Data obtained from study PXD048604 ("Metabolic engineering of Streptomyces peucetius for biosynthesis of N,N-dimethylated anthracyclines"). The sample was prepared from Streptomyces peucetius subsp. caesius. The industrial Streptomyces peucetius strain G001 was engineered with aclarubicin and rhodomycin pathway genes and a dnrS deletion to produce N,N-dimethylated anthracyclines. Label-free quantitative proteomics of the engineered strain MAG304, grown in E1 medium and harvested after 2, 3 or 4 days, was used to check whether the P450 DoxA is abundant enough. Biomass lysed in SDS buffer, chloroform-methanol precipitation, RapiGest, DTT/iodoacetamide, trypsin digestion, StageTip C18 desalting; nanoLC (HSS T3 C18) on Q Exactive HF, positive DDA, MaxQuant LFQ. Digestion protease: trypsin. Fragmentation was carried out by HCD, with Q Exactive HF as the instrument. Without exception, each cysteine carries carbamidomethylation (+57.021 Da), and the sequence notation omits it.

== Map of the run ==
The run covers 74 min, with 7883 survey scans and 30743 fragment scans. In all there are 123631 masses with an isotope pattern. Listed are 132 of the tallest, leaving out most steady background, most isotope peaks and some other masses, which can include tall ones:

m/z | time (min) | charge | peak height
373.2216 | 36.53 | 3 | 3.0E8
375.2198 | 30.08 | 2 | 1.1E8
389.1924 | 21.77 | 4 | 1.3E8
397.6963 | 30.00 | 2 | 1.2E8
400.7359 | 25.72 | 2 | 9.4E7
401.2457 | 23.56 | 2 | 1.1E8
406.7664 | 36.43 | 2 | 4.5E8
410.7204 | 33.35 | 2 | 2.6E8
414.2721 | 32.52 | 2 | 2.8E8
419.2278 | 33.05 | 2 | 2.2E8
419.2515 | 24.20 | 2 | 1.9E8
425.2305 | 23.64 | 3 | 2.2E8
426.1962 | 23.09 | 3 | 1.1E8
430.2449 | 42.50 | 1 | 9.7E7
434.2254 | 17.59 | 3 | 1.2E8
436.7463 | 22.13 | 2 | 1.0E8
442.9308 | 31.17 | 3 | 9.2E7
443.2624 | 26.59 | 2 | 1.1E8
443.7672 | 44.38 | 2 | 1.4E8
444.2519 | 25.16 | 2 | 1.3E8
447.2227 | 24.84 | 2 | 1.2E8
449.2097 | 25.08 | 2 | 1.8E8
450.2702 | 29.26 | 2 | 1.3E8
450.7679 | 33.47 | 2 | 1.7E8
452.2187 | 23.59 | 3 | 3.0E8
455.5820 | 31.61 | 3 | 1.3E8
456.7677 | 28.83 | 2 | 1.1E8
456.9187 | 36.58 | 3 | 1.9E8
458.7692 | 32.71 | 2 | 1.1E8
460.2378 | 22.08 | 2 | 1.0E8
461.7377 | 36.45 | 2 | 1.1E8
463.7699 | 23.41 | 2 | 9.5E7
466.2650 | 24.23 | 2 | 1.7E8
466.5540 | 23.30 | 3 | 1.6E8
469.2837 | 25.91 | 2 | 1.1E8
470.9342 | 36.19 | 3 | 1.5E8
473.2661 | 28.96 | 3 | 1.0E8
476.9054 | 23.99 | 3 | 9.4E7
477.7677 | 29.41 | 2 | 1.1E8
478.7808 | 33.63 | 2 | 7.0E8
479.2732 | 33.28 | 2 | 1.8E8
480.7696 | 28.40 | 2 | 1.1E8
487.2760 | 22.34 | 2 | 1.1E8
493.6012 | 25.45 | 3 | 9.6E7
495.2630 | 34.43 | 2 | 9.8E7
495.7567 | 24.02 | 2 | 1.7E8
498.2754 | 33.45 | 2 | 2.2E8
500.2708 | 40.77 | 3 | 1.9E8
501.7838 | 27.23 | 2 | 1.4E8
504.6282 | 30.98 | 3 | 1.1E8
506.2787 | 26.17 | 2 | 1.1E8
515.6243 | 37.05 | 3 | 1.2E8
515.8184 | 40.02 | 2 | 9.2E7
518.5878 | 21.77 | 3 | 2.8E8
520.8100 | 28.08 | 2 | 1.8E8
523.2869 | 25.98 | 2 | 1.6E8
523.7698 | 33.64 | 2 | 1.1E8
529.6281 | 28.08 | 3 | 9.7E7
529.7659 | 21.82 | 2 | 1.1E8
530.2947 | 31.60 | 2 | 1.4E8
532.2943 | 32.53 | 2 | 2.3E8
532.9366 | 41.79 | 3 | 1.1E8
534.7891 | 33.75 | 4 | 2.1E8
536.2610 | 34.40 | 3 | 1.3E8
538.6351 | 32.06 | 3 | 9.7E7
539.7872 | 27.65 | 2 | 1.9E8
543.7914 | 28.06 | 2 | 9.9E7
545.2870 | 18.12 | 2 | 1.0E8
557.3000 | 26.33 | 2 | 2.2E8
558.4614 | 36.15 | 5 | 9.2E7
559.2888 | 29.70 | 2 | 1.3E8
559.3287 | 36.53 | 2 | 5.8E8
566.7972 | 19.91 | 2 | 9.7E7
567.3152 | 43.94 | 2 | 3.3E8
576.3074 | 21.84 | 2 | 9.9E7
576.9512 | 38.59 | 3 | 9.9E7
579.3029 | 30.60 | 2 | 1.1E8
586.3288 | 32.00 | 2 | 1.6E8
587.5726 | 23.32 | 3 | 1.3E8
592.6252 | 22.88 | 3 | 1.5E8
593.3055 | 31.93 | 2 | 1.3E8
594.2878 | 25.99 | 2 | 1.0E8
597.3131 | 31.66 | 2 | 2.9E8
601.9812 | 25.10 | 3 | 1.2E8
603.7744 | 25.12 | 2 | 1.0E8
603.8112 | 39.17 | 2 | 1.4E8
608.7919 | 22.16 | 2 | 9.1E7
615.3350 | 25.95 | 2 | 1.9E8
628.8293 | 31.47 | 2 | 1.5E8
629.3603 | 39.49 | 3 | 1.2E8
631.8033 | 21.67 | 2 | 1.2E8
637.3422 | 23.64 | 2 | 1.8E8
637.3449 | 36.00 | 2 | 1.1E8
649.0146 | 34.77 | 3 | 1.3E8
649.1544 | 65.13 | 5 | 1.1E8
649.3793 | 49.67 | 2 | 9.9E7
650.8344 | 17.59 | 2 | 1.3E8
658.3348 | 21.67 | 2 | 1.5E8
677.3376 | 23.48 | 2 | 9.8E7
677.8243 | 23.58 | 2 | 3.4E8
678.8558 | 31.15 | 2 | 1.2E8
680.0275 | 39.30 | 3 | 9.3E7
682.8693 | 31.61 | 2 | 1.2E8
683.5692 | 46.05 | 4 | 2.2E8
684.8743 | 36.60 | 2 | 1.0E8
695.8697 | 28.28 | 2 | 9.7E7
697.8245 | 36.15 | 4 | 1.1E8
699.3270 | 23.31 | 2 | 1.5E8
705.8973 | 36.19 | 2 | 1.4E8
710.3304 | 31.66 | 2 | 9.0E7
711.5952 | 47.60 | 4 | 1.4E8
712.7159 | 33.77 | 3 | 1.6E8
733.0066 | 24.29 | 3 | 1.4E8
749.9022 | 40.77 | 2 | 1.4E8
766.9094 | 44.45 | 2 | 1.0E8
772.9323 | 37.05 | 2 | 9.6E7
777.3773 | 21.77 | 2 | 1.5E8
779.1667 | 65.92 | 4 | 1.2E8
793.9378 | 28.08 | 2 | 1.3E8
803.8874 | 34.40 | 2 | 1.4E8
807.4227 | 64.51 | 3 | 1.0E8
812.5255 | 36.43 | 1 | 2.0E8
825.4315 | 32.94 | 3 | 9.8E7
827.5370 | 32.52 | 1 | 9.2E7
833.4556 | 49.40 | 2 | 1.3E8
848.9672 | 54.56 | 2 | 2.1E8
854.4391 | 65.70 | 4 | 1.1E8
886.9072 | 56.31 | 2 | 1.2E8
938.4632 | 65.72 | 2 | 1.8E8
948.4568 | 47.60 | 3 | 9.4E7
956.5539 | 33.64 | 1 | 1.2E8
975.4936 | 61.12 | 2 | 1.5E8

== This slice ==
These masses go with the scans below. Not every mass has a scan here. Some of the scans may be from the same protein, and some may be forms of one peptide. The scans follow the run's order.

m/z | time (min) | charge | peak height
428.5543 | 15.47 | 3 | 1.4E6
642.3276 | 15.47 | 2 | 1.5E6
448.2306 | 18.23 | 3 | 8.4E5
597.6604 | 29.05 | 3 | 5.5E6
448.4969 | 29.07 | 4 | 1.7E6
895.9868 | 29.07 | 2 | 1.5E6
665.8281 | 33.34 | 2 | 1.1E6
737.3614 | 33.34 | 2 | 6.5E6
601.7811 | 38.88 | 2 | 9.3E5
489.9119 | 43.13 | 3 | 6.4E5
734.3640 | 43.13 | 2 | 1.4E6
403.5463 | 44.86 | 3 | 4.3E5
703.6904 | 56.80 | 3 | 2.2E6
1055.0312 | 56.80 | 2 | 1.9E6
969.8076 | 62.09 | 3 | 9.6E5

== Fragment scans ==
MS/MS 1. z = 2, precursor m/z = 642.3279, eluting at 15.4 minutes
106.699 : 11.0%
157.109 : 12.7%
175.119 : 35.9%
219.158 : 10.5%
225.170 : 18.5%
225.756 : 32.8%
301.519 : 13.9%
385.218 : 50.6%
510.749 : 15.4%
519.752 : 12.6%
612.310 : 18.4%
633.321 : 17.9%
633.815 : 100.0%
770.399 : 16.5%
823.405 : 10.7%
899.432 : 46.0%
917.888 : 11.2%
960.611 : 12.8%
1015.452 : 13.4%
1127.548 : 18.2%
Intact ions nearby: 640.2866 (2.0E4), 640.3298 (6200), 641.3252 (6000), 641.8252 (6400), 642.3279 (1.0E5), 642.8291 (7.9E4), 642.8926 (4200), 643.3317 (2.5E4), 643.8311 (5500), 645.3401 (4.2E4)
Plausible peptides: {"RIDEATHAGSAR": "confident"}
Source protein: Acyl-CoA carboxylase subunit beta (OGH68_23080, A0ABY6IAN4)
Fragment assignments:
- 175.119: y1
- 770.399: y8
- 899.432: y9
- 1127.548: y11
- 385.218: b3
- 823.405: b7
- 519.752: b10++
- 157.109: y1-H2O
- 510.749: b10-H2O++
- 633.321: parent-H2O++
- 633.815: parent-NH3++

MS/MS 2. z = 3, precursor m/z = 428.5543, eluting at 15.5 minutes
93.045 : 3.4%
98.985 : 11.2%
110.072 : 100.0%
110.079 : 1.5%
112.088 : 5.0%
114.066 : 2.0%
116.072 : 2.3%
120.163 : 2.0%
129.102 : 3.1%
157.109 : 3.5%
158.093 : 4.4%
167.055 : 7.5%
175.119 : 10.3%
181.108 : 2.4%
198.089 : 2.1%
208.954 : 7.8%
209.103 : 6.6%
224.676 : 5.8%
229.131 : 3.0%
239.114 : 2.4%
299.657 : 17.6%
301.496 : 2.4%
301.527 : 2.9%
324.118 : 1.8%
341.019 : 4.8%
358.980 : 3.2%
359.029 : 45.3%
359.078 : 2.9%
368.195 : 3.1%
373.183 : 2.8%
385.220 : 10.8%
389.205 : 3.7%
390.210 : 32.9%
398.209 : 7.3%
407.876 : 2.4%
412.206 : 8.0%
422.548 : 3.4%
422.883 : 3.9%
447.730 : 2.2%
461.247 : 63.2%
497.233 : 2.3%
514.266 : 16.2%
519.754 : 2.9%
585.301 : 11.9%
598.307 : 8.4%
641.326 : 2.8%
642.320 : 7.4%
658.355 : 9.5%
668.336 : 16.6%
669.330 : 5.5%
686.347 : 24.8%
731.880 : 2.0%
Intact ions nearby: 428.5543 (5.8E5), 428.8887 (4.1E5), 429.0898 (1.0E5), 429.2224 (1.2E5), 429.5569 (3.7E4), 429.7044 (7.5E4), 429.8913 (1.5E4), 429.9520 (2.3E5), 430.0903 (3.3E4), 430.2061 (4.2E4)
Same neutral mass as scan 1, at another charge and at about the same time. Recurring here: scan 1's b3, b10++ and y1.
Plausible peptides: {"RIDEATHAGSAR": "confident"}
Source protein: Acyl-CoA carboxylase subunit beta (OGH68_23080, A0ABY6IAN4)
Fragment assignments:
- 175.119: y1
- 390.210: y4
- 461.247: y5
- 598.307: y6
- 299.657: y6++
- 385.220: b3
- 514.266: b4
- 585.301: b5
- 686.347: b6
- 412.206: b7++
- 447.730: b8++
- 519.754: b10++
- 157.109: y1-H2O
- 158.093: y1-NH3
- 229.131: y2-NH3
- 373.183: y4-NH3
- 368.195: b3-NH3
- 497.233: b4-NH3
- 668.336: b6-H2O
- 658.355: a6
- 422.548: parent-H2O+++
- 422.883: parent-NH3+++
- 181.108: internal-HA-CO
- 209.103: internal-HA
- 239.114: internal-TH
- 110.072: immonium H
- 112.088: immonium R-NH3

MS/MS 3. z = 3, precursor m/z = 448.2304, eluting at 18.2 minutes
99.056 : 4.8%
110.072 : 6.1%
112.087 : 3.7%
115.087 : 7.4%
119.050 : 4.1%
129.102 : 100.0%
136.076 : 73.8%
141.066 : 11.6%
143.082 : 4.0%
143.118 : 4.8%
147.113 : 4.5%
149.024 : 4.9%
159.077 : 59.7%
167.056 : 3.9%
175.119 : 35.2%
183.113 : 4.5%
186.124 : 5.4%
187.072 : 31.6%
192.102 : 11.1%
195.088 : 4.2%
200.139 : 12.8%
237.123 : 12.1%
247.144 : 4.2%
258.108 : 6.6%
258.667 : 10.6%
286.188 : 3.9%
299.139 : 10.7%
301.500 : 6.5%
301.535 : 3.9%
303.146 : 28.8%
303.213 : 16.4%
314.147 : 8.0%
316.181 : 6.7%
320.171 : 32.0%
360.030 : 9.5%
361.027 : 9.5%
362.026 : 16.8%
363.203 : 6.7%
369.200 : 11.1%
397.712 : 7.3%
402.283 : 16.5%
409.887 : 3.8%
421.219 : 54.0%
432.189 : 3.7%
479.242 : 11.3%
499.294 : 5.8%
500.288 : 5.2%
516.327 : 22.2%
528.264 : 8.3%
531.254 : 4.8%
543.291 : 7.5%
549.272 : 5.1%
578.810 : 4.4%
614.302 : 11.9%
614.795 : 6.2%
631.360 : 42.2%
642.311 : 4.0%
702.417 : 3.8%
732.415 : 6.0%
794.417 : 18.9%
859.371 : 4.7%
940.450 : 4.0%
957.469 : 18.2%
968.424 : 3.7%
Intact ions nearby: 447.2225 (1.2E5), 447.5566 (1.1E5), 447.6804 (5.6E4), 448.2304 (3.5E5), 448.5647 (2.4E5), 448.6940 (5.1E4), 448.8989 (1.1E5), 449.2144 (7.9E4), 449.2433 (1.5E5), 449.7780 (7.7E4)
Plausible peptides: not identified

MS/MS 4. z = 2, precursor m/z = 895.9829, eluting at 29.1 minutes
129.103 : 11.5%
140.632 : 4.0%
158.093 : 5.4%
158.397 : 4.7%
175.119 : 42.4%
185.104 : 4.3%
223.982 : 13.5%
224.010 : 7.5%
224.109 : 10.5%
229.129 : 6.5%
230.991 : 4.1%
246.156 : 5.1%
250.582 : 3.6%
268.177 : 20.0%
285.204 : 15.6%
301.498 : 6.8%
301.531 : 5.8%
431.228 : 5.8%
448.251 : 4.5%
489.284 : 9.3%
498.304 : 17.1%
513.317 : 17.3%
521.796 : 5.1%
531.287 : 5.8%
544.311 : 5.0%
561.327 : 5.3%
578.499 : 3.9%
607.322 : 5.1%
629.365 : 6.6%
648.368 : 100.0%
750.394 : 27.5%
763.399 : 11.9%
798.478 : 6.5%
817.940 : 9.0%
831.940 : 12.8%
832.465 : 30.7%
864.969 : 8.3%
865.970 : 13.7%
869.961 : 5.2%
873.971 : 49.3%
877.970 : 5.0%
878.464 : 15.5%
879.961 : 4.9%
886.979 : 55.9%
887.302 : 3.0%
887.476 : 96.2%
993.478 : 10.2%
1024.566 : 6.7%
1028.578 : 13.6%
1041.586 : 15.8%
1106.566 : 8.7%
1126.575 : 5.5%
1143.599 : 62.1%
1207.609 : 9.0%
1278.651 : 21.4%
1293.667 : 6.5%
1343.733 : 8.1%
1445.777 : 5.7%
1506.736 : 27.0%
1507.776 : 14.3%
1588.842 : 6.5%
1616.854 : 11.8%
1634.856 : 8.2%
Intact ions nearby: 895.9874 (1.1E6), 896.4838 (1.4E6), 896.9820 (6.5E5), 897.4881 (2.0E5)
Plausible peptides: {"KRVEATITEDSLTTAR": "confident"}
Fragment assignments:
- 175.119: y1
- 246.156: y2
- 448.251: y4
- 561.327: y5
- 648.368: y6
- 763.399: y7
- 993.478: y9
- 1106.566: y10
- 1207.609: y11
- 1278.651: y12
- 1506.736: y14
- 831.940: y15++
- 285.204: b2
- 513.317: b4
- 798.478: b7
- 1028.578: b9
- 1143.599: b10
- 1343.733: b12
- 1616.854: b15
- 158.093: y1-NH3
- 229.129: y2-NH3
- 431.228: y4-NH3
- 544.311: y5-NH3
- 268.177: b2-NH3
- 1126.575: b10-NH3
- 886.979: parent-H2O++
- 887.476: parent-NH3++

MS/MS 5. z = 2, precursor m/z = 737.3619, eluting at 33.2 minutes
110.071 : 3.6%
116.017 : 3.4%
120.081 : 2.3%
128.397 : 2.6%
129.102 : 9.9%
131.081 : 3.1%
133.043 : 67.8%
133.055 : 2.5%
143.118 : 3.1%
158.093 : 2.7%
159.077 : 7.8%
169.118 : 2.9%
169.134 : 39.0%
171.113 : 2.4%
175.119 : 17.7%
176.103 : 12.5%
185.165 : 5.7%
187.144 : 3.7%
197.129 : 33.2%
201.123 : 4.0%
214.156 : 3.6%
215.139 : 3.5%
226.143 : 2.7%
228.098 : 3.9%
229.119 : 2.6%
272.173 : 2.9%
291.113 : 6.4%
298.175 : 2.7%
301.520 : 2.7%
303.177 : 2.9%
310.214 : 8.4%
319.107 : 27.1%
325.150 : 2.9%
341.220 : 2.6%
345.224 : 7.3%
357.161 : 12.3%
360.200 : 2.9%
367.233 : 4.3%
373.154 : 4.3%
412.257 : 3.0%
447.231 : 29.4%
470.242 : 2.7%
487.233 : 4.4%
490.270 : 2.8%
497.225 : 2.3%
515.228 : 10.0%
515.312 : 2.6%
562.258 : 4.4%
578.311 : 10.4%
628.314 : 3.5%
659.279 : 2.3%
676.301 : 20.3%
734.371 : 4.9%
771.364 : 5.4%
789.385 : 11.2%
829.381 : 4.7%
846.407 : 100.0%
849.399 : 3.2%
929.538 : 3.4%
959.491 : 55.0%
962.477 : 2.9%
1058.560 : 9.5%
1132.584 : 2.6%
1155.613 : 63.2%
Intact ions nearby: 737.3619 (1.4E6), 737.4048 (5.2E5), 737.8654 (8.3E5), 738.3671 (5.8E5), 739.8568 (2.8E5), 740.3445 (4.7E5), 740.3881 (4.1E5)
Plausible peptides: {"TGCPVIGINDSGGAR": "confident"}
Source protein: Acyl-CoA carboxylase subunit beta (OGH68_23080, A0ABY6IAN4)
Fragment assignments:
- 175.119: y1
- 303.177: y3
- 360.200: y4
- 447.231: y5
- 562.258: y6
- 676.301: y7
- 789.385: y8
- 846.407: y9
- 959.491: y10
- 1058.560: y11
- 1155.613: y12
- 578.311: y12++
- 159.077: b2
- 319.107: b3
- 515.228: b5
- 628.314: b6
- 158.093: y1-NH3
- 659.279: y7-NH3
- 829.381: y9-NH3
- 131.081: a2
- 291.113: a3
- 487.233: a5
- 143.118: internal-IG-CO
- 169.134: internal-PV-CO
- 171.113: internal-IG
- 197.129: internal-PV
- 310.214: internal-PVI
- 357.161: internal-CPV
- 367.233: internal-PVIG
- 470.242: internal-CPVI
- 133.043: immonium C(cam)

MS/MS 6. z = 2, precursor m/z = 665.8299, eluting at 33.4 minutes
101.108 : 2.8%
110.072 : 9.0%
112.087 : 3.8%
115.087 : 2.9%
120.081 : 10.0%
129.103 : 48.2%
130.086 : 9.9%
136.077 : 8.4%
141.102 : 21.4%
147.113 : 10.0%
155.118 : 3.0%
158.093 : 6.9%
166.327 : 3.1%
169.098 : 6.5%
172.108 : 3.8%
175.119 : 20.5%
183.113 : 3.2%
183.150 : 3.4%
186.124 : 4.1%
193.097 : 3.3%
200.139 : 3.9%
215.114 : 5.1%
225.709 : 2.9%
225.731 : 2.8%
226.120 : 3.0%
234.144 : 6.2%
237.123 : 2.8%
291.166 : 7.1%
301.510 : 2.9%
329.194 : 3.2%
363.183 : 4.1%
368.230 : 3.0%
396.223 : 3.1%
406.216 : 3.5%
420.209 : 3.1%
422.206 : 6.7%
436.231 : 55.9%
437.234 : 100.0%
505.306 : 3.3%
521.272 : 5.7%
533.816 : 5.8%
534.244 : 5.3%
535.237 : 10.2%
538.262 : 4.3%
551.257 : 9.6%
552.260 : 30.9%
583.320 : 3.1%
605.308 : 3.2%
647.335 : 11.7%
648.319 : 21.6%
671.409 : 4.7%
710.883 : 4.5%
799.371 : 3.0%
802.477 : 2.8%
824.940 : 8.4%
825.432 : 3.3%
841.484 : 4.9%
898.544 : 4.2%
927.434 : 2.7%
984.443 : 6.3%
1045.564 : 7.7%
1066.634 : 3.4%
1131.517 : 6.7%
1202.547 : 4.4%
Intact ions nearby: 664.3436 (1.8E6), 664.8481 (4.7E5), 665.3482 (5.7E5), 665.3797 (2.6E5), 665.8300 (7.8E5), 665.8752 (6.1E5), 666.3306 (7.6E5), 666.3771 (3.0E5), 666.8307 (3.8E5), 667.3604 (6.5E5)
Plausible peptides: {"KAFGGAYDVMGSK": "confident"}
Source protein: Acyl-CoA carboxylase subunit beta (OGH68_23080, A0ABY6IAN4)
Fragment assignments:
- 147.113: y1
- 234.144: y2
- 291.166: y3
- 422.206: y4
- 521.272: y5
- 799.371: y7
- 927.434: y9
- 984.443: y10
- 1131.517: y11
- 1202.547: y12
- 200.139: b2
- 129.103: y1-H2O
- 130.086: y1-NH3
- 183.113: b2-NH3
- 329.194: b3-H2O
- 101.108: a1
- 120.081: immonium F
- 136.077: immonium Y

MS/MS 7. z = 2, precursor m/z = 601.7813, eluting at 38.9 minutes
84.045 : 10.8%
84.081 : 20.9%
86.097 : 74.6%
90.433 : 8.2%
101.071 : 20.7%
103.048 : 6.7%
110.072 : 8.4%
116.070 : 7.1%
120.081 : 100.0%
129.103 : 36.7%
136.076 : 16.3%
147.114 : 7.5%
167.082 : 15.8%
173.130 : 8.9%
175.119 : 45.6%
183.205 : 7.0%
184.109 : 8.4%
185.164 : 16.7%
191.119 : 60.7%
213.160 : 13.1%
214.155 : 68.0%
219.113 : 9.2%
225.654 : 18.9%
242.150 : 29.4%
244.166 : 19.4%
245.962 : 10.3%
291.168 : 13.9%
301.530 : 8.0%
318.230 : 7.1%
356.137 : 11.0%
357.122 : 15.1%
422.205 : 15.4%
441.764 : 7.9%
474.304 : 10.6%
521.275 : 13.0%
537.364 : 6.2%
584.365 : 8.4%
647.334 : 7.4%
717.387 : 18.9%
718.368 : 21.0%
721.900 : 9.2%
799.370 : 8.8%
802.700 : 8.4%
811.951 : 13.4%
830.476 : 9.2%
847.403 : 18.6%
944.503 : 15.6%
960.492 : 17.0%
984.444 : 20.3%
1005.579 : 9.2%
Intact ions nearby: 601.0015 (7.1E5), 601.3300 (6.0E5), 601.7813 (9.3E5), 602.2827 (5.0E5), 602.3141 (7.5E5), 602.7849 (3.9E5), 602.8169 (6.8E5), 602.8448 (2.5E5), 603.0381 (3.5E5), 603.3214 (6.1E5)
Against scan 6, the neutral mass is about 128.10 Da lighter. The peaks in common include scan 6's y1, y3, y4, y5, y7 and y10.
Plausible peptides: {"AFGGAYDVMGSK": "confident"}
Source protein: Acyl-CoA carboxylase subunit beta (OGH68_23080, A0ABY6IAN4)
Fragment assignments:
- 147.114: y1
- 291.168: y3
- 422.205: y4
- 521.275: y5
- 799.370: y7
- 984.444: y10
- 219.113: b2
- 129.103: y1-H2O
- 191.119: a2
- 84.081: immonium K-NH3
- 120.081: immonium F
- 136.076: immonium Y

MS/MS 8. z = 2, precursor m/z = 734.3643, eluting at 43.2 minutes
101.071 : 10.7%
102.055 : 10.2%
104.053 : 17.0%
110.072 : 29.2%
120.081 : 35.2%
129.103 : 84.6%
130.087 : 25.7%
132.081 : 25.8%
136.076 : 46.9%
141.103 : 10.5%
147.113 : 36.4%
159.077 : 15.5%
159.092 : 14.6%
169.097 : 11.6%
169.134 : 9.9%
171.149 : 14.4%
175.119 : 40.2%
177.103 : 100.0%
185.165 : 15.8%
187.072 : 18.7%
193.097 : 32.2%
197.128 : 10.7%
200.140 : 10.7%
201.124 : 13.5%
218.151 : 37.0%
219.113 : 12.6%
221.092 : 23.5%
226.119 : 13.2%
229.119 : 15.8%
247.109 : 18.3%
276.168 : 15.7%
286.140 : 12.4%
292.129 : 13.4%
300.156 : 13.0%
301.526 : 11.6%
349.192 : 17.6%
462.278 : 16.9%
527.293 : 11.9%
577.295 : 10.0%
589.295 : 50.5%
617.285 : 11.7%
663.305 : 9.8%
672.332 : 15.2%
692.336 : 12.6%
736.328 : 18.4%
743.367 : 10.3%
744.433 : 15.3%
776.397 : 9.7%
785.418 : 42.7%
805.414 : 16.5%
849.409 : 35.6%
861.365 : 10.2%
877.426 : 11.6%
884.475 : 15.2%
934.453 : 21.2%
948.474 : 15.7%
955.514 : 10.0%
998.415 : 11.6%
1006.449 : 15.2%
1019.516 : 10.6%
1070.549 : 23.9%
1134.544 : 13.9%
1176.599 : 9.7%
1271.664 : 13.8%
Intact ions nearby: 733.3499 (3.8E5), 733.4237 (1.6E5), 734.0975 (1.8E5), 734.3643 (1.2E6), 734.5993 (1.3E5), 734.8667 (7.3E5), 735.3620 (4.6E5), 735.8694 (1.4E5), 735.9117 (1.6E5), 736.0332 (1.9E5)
Plausible peptides: {"GYIDAVIM[+15.9949]PSETR": "confident"}
Source protein: Acyl-CoA carboxylase subunit beta (OGH68_23080, A0ABY6IAN4)
Fragment assignments:
- 175.119: y1
- 276.168: y2
- 589.295: y5
- 736.328: y6
- 849.409: y7
- 948.474: y8
- 1019.516: y9
- 1134.544: y10
- 221.092: b2
- 672.332: y6-CH4SO
- 785.418: y7-CH4SO
- 955.514: y9-CH4SO
- 1070.549: y10-CH4SO
- 193.097: a2
- 286.140: internal-DAV
- 300.156: internal-IDA
- 102.055: immonium E
- 104.053: immonium M
- 136.076: immonium Y

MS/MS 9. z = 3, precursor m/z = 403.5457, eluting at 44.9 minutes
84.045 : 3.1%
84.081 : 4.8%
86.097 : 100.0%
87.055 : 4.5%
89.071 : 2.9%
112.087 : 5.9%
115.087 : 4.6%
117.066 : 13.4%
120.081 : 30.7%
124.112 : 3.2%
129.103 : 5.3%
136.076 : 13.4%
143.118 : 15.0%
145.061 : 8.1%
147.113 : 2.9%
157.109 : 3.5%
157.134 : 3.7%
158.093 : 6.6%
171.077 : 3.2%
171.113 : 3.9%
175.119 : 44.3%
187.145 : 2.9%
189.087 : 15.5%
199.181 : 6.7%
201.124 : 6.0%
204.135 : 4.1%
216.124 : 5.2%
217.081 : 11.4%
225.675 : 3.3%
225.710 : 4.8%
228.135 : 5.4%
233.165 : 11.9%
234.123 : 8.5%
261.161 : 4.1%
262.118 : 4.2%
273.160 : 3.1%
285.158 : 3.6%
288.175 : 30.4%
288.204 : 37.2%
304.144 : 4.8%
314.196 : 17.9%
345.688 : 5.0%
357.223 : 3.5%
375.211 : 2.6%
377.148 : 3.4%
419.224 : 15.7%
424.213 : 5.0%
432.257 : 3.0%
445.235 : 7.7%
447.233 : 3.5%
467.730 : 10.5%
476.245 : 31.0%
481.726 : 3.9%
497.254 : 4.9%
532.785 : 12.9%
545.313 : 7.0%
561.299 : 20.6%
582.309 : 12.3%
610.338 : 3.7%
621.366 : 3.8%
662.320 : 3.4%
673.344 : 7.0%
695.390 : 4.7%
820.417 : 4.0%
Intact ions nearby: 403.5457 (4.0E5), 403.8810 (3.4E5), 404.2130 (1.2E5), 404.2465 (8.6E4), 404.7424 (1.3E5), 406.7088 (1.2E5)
Plausible peptides: {"SGLNFDIMRR": "confident"}
Source protein: Cysteine--tRNA ligase (cysS, A0ABY6I7I7)
Fragment assignments:
- 175.119: y1
- 288.175: y4++
- 345.688: y5++
- 419.224: y6++
- 476.245: y7++
- 532.785: y8++
- 561.299: y9++
- 145.061: b2
- 157.109: y1-H2O
- 158.093: y1-NH3
- 314.196: y2-NH3
- 445.235: y3-NH3
- 673.344: y5-NH3
- 820.417: y6-NH3
- 467.730: y7-NH3++
- 117.066: a2
- 143.118: internal-GL-CO
- 171.113: internal-GL
- 228.135: internal-LN
- 234.123: internal-NF-CO
- 262.118: internal-NF
- 285.158: internal-GLN
- 377.148: internal-NFD
- 86.097: immonium L/I
- 87.055: immonium N
- 112.087: immonium R-NH3
- 120.081: immonium F

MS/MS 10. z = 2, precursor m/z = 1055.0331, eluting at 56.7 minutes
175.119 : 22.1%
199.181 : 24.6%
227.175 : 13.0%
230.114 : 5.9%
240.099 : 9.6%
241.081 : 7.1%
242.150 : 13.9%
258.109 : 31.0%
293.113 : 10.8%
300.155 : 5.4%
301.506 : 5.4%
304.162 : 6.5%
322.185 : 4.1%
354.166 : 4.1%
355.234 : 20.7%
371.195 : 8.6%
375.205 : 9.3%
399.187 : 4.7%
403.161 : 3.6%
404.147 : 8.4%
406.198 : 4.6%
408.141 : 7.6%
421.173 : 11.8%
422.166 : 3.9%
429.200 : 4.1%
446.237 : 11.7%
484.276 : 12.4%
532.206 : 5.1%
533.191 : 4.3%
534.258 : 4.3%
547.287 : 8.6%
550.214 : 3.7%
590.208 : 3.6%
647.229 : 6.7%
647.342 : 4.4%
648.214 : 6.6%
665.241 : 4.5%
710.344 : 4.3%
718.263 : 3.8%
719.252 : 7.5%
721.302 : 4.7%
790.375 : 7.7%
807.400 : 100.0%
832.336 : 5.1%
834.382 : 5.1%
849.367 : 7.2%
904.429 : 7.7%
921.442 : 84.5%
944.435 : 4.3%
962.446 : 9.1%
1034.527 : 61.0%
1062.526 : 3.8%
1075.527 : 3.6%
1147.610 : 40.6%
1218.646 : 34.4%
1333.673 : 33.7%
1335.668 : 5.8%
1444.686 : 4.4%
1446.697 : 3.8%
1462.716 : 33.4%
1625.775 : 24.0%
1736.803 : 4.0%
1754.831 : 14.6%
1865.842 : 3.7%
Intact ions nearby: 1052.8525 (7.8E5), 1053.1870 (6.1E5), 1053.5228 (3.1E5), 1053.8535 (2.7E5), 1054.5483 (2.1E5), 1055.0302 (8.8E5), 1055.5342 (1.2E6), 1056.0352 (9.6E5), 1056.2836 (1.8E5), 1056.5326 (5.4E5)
Plausible peptides: {"LIQEYEDALLNPYTAAER": "confident"}
Source protein: Acyl-CoA carboxylase subunit beta (OGH68_23080, A0ABY6IAN4)
Fragment assignments:
- 175.119: y1
- 304.162: y2
- 446.237: y4
- 547.287: y5
- 710.344: y6
- 807.400: y7
- 921.442: y8
- 1034.527: y9
- 1147.610: y10
- 1218.646: y11
- 1333.673: y12
- 1462.716: y13
- 1625.775: y14
- 1754.831: y15
- 227.175: b2
- 355.234: b3
- 484.276: b4
- 647.342: b5
- 962.446: b8
- 1075.527: b9
- 790.375: y7-NH3
- 1736.803: y15-H2O
- 1865.842: y16-NH3
- 944.435: b8-H2O
- 199.181: a2
- 230.114: internal-QE-CO
- 240.099: internal-QE-H2O
- 242.150: internal-IQ
- 258.109: internal-QE
- 293.113: internal-EY
- 300.155: internal-DAL
- 371.195: internal-IQE
- 403.161: internal-QEY-H2O
- 408.141: internal-YED
- 421.173: internal-QEY
- 429.200: internal-EDAL
- 534.258: internal-IQEY
- 550.214: internal-QEYE

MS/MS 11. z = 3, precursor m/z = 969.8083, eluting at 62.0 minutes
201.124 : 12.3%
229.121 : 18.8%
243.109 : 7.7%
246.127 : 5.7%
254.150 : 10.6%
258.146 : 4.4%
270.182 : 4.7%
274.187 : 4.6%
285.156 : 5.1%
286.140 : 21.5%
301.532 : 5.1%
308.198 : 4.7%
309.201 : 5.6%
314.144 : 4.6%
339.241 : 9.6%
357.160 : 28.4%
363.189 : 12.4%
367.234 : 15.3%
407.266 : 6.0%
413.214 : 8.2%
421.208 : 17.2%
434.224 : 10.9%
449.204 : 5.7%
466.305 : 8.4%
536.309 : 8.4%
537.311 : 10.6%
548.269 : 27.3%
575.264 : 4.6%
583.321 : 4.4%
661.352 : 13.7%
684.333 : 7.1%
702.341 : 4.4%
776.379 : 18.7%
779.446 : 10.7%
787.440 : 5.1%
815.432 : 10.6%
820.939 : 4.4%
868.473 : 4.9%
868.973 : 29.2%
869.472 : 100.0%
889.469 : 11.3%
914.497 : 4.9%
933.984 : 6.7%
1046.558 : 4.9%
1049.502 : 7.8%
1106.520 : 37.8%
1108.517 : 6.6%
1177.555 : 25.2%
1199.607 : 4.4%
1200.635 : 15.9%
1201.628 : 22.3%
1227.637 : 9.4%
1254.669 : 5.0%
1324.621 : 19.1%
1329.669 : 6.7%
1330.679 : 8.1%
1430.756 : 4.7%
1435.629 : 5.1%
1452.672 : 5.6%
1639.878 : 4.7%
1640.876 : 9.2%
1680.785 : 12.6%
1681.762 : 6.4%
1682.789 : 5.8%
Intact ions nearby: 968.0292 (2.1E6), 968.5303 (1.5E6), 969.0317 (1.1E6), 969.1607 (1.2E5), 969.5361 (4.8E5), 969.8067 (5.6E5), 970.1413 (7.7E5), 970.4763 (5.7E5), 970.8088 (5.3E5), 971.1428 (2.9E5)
Plausible peptides: {"VEGYPVGIVANQPMQFAGCLDINASEK": "confident"}
Source protein: Acyl-CoA carboxylase subunit beta (OGH68_23080, A0ABY6IAN4)
Fragment assignments:
- 363.189: y3
- 434.224: y4
- 548.269: y5
- 661.352: y6
- 776.379: y7
- 889.469: y8
- 1049.502: y9
- 1106.520: y10
- 1177.555: y11
- 1324.621: y12
- 1452.672: y13
- 1680.785: y15
- 229.121: b2
- 286.140: b3
- 449.204: b4
- 702.341: b7
- 815.432: b8
- 914.497: b9
- 1227.637: b12
- 684.333: b7-H2O
- 201.124: a2
- 258.146: a3
- 421.208: a4
- 787.440: a8
- 243.109: internal-NQ
- 254.150: internal-PVG
- 270.182: internal-VGI
- 285.156: internal-VAN
- 314.144: internal-ANQ
- 357.160: internal-QPM
- 367.234: internal-PVGI
- 413.214: internal-VANQ
- 466.305: internal-PVGIV
- 575.264: internal-PMQFA

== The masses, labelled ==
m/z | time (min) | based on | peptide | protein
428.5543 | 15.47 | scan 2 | RIDEATHAGSAR | Acyl-CoA carboxylase subunit beta (A0ABY6IAN4)
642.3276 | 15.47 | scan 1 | RIDEATHAGSAR | Acyl-CoA carboxylase subunit beta (A0ABY6IAN4)
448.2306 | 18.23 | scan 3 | unassigned | -
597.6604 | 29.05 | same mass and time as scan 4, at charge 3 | KRVEATITEDSLTTAR | -
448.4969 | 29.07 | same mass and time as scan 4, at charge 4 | KRVEATITEDSLTTAR | -
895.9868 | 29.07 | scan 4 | KRVEATITEDSLTTAR | -
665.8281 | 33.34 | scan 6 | KAFGGAYDVMGSK | Acyl-CoA carboxylase subunit beta (A0ABY6IAN4)
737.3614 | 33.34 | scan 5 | TGCPVIGINDSGGAR | Acyl-CoA carboxylase subunit beta (A0ABY6IAN4)
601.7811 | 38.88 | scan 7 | AFGGAYDVMGSK | Acyl-CoA carboxylase subunit beta (A0ABY6IAN4)
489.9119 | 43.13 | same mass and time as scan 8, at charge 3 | GYIDAVIM[+15.9949]PSETR | Acyl-CoA carboxylase subunit beta (A0ABY6IAN4)
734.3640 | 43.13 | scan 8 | GYIDAVIM[+15.9949]PSETR | Acyl-CoA carboxylase subunit beta (A0ABY6IAN4)
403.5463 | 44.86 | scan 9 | SGLNFDIMRR | cysS
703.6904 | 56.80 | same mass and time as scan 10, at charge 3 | LIQEYEDALLNPYTAAER | Acyl-CoA carboxylase subunit beta (A0ABY6IAN4)
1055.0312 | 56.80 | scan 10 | LIQEYEDALLNPYTAAER | Acyl-CoA carboxylase subunit beta (A0ABY6IAN4)
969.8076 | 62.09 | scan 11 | VEGYPVGIVANQPMQFAGCLDINASEK | Acyl-CoA carboxylase subunit beta (A0ABY6IAN4)

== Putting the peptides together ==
- Scans 1, 2, 5, 6, 7, 8, 10 and 11: 7 peptides of Acyl-CoA carboxylase subunit beta (OGH68_23080, A0ABY6IAN4). These scans cover residues 27-38, 134-148, 332-358, 418-430 and 477-507 of its 534 residues.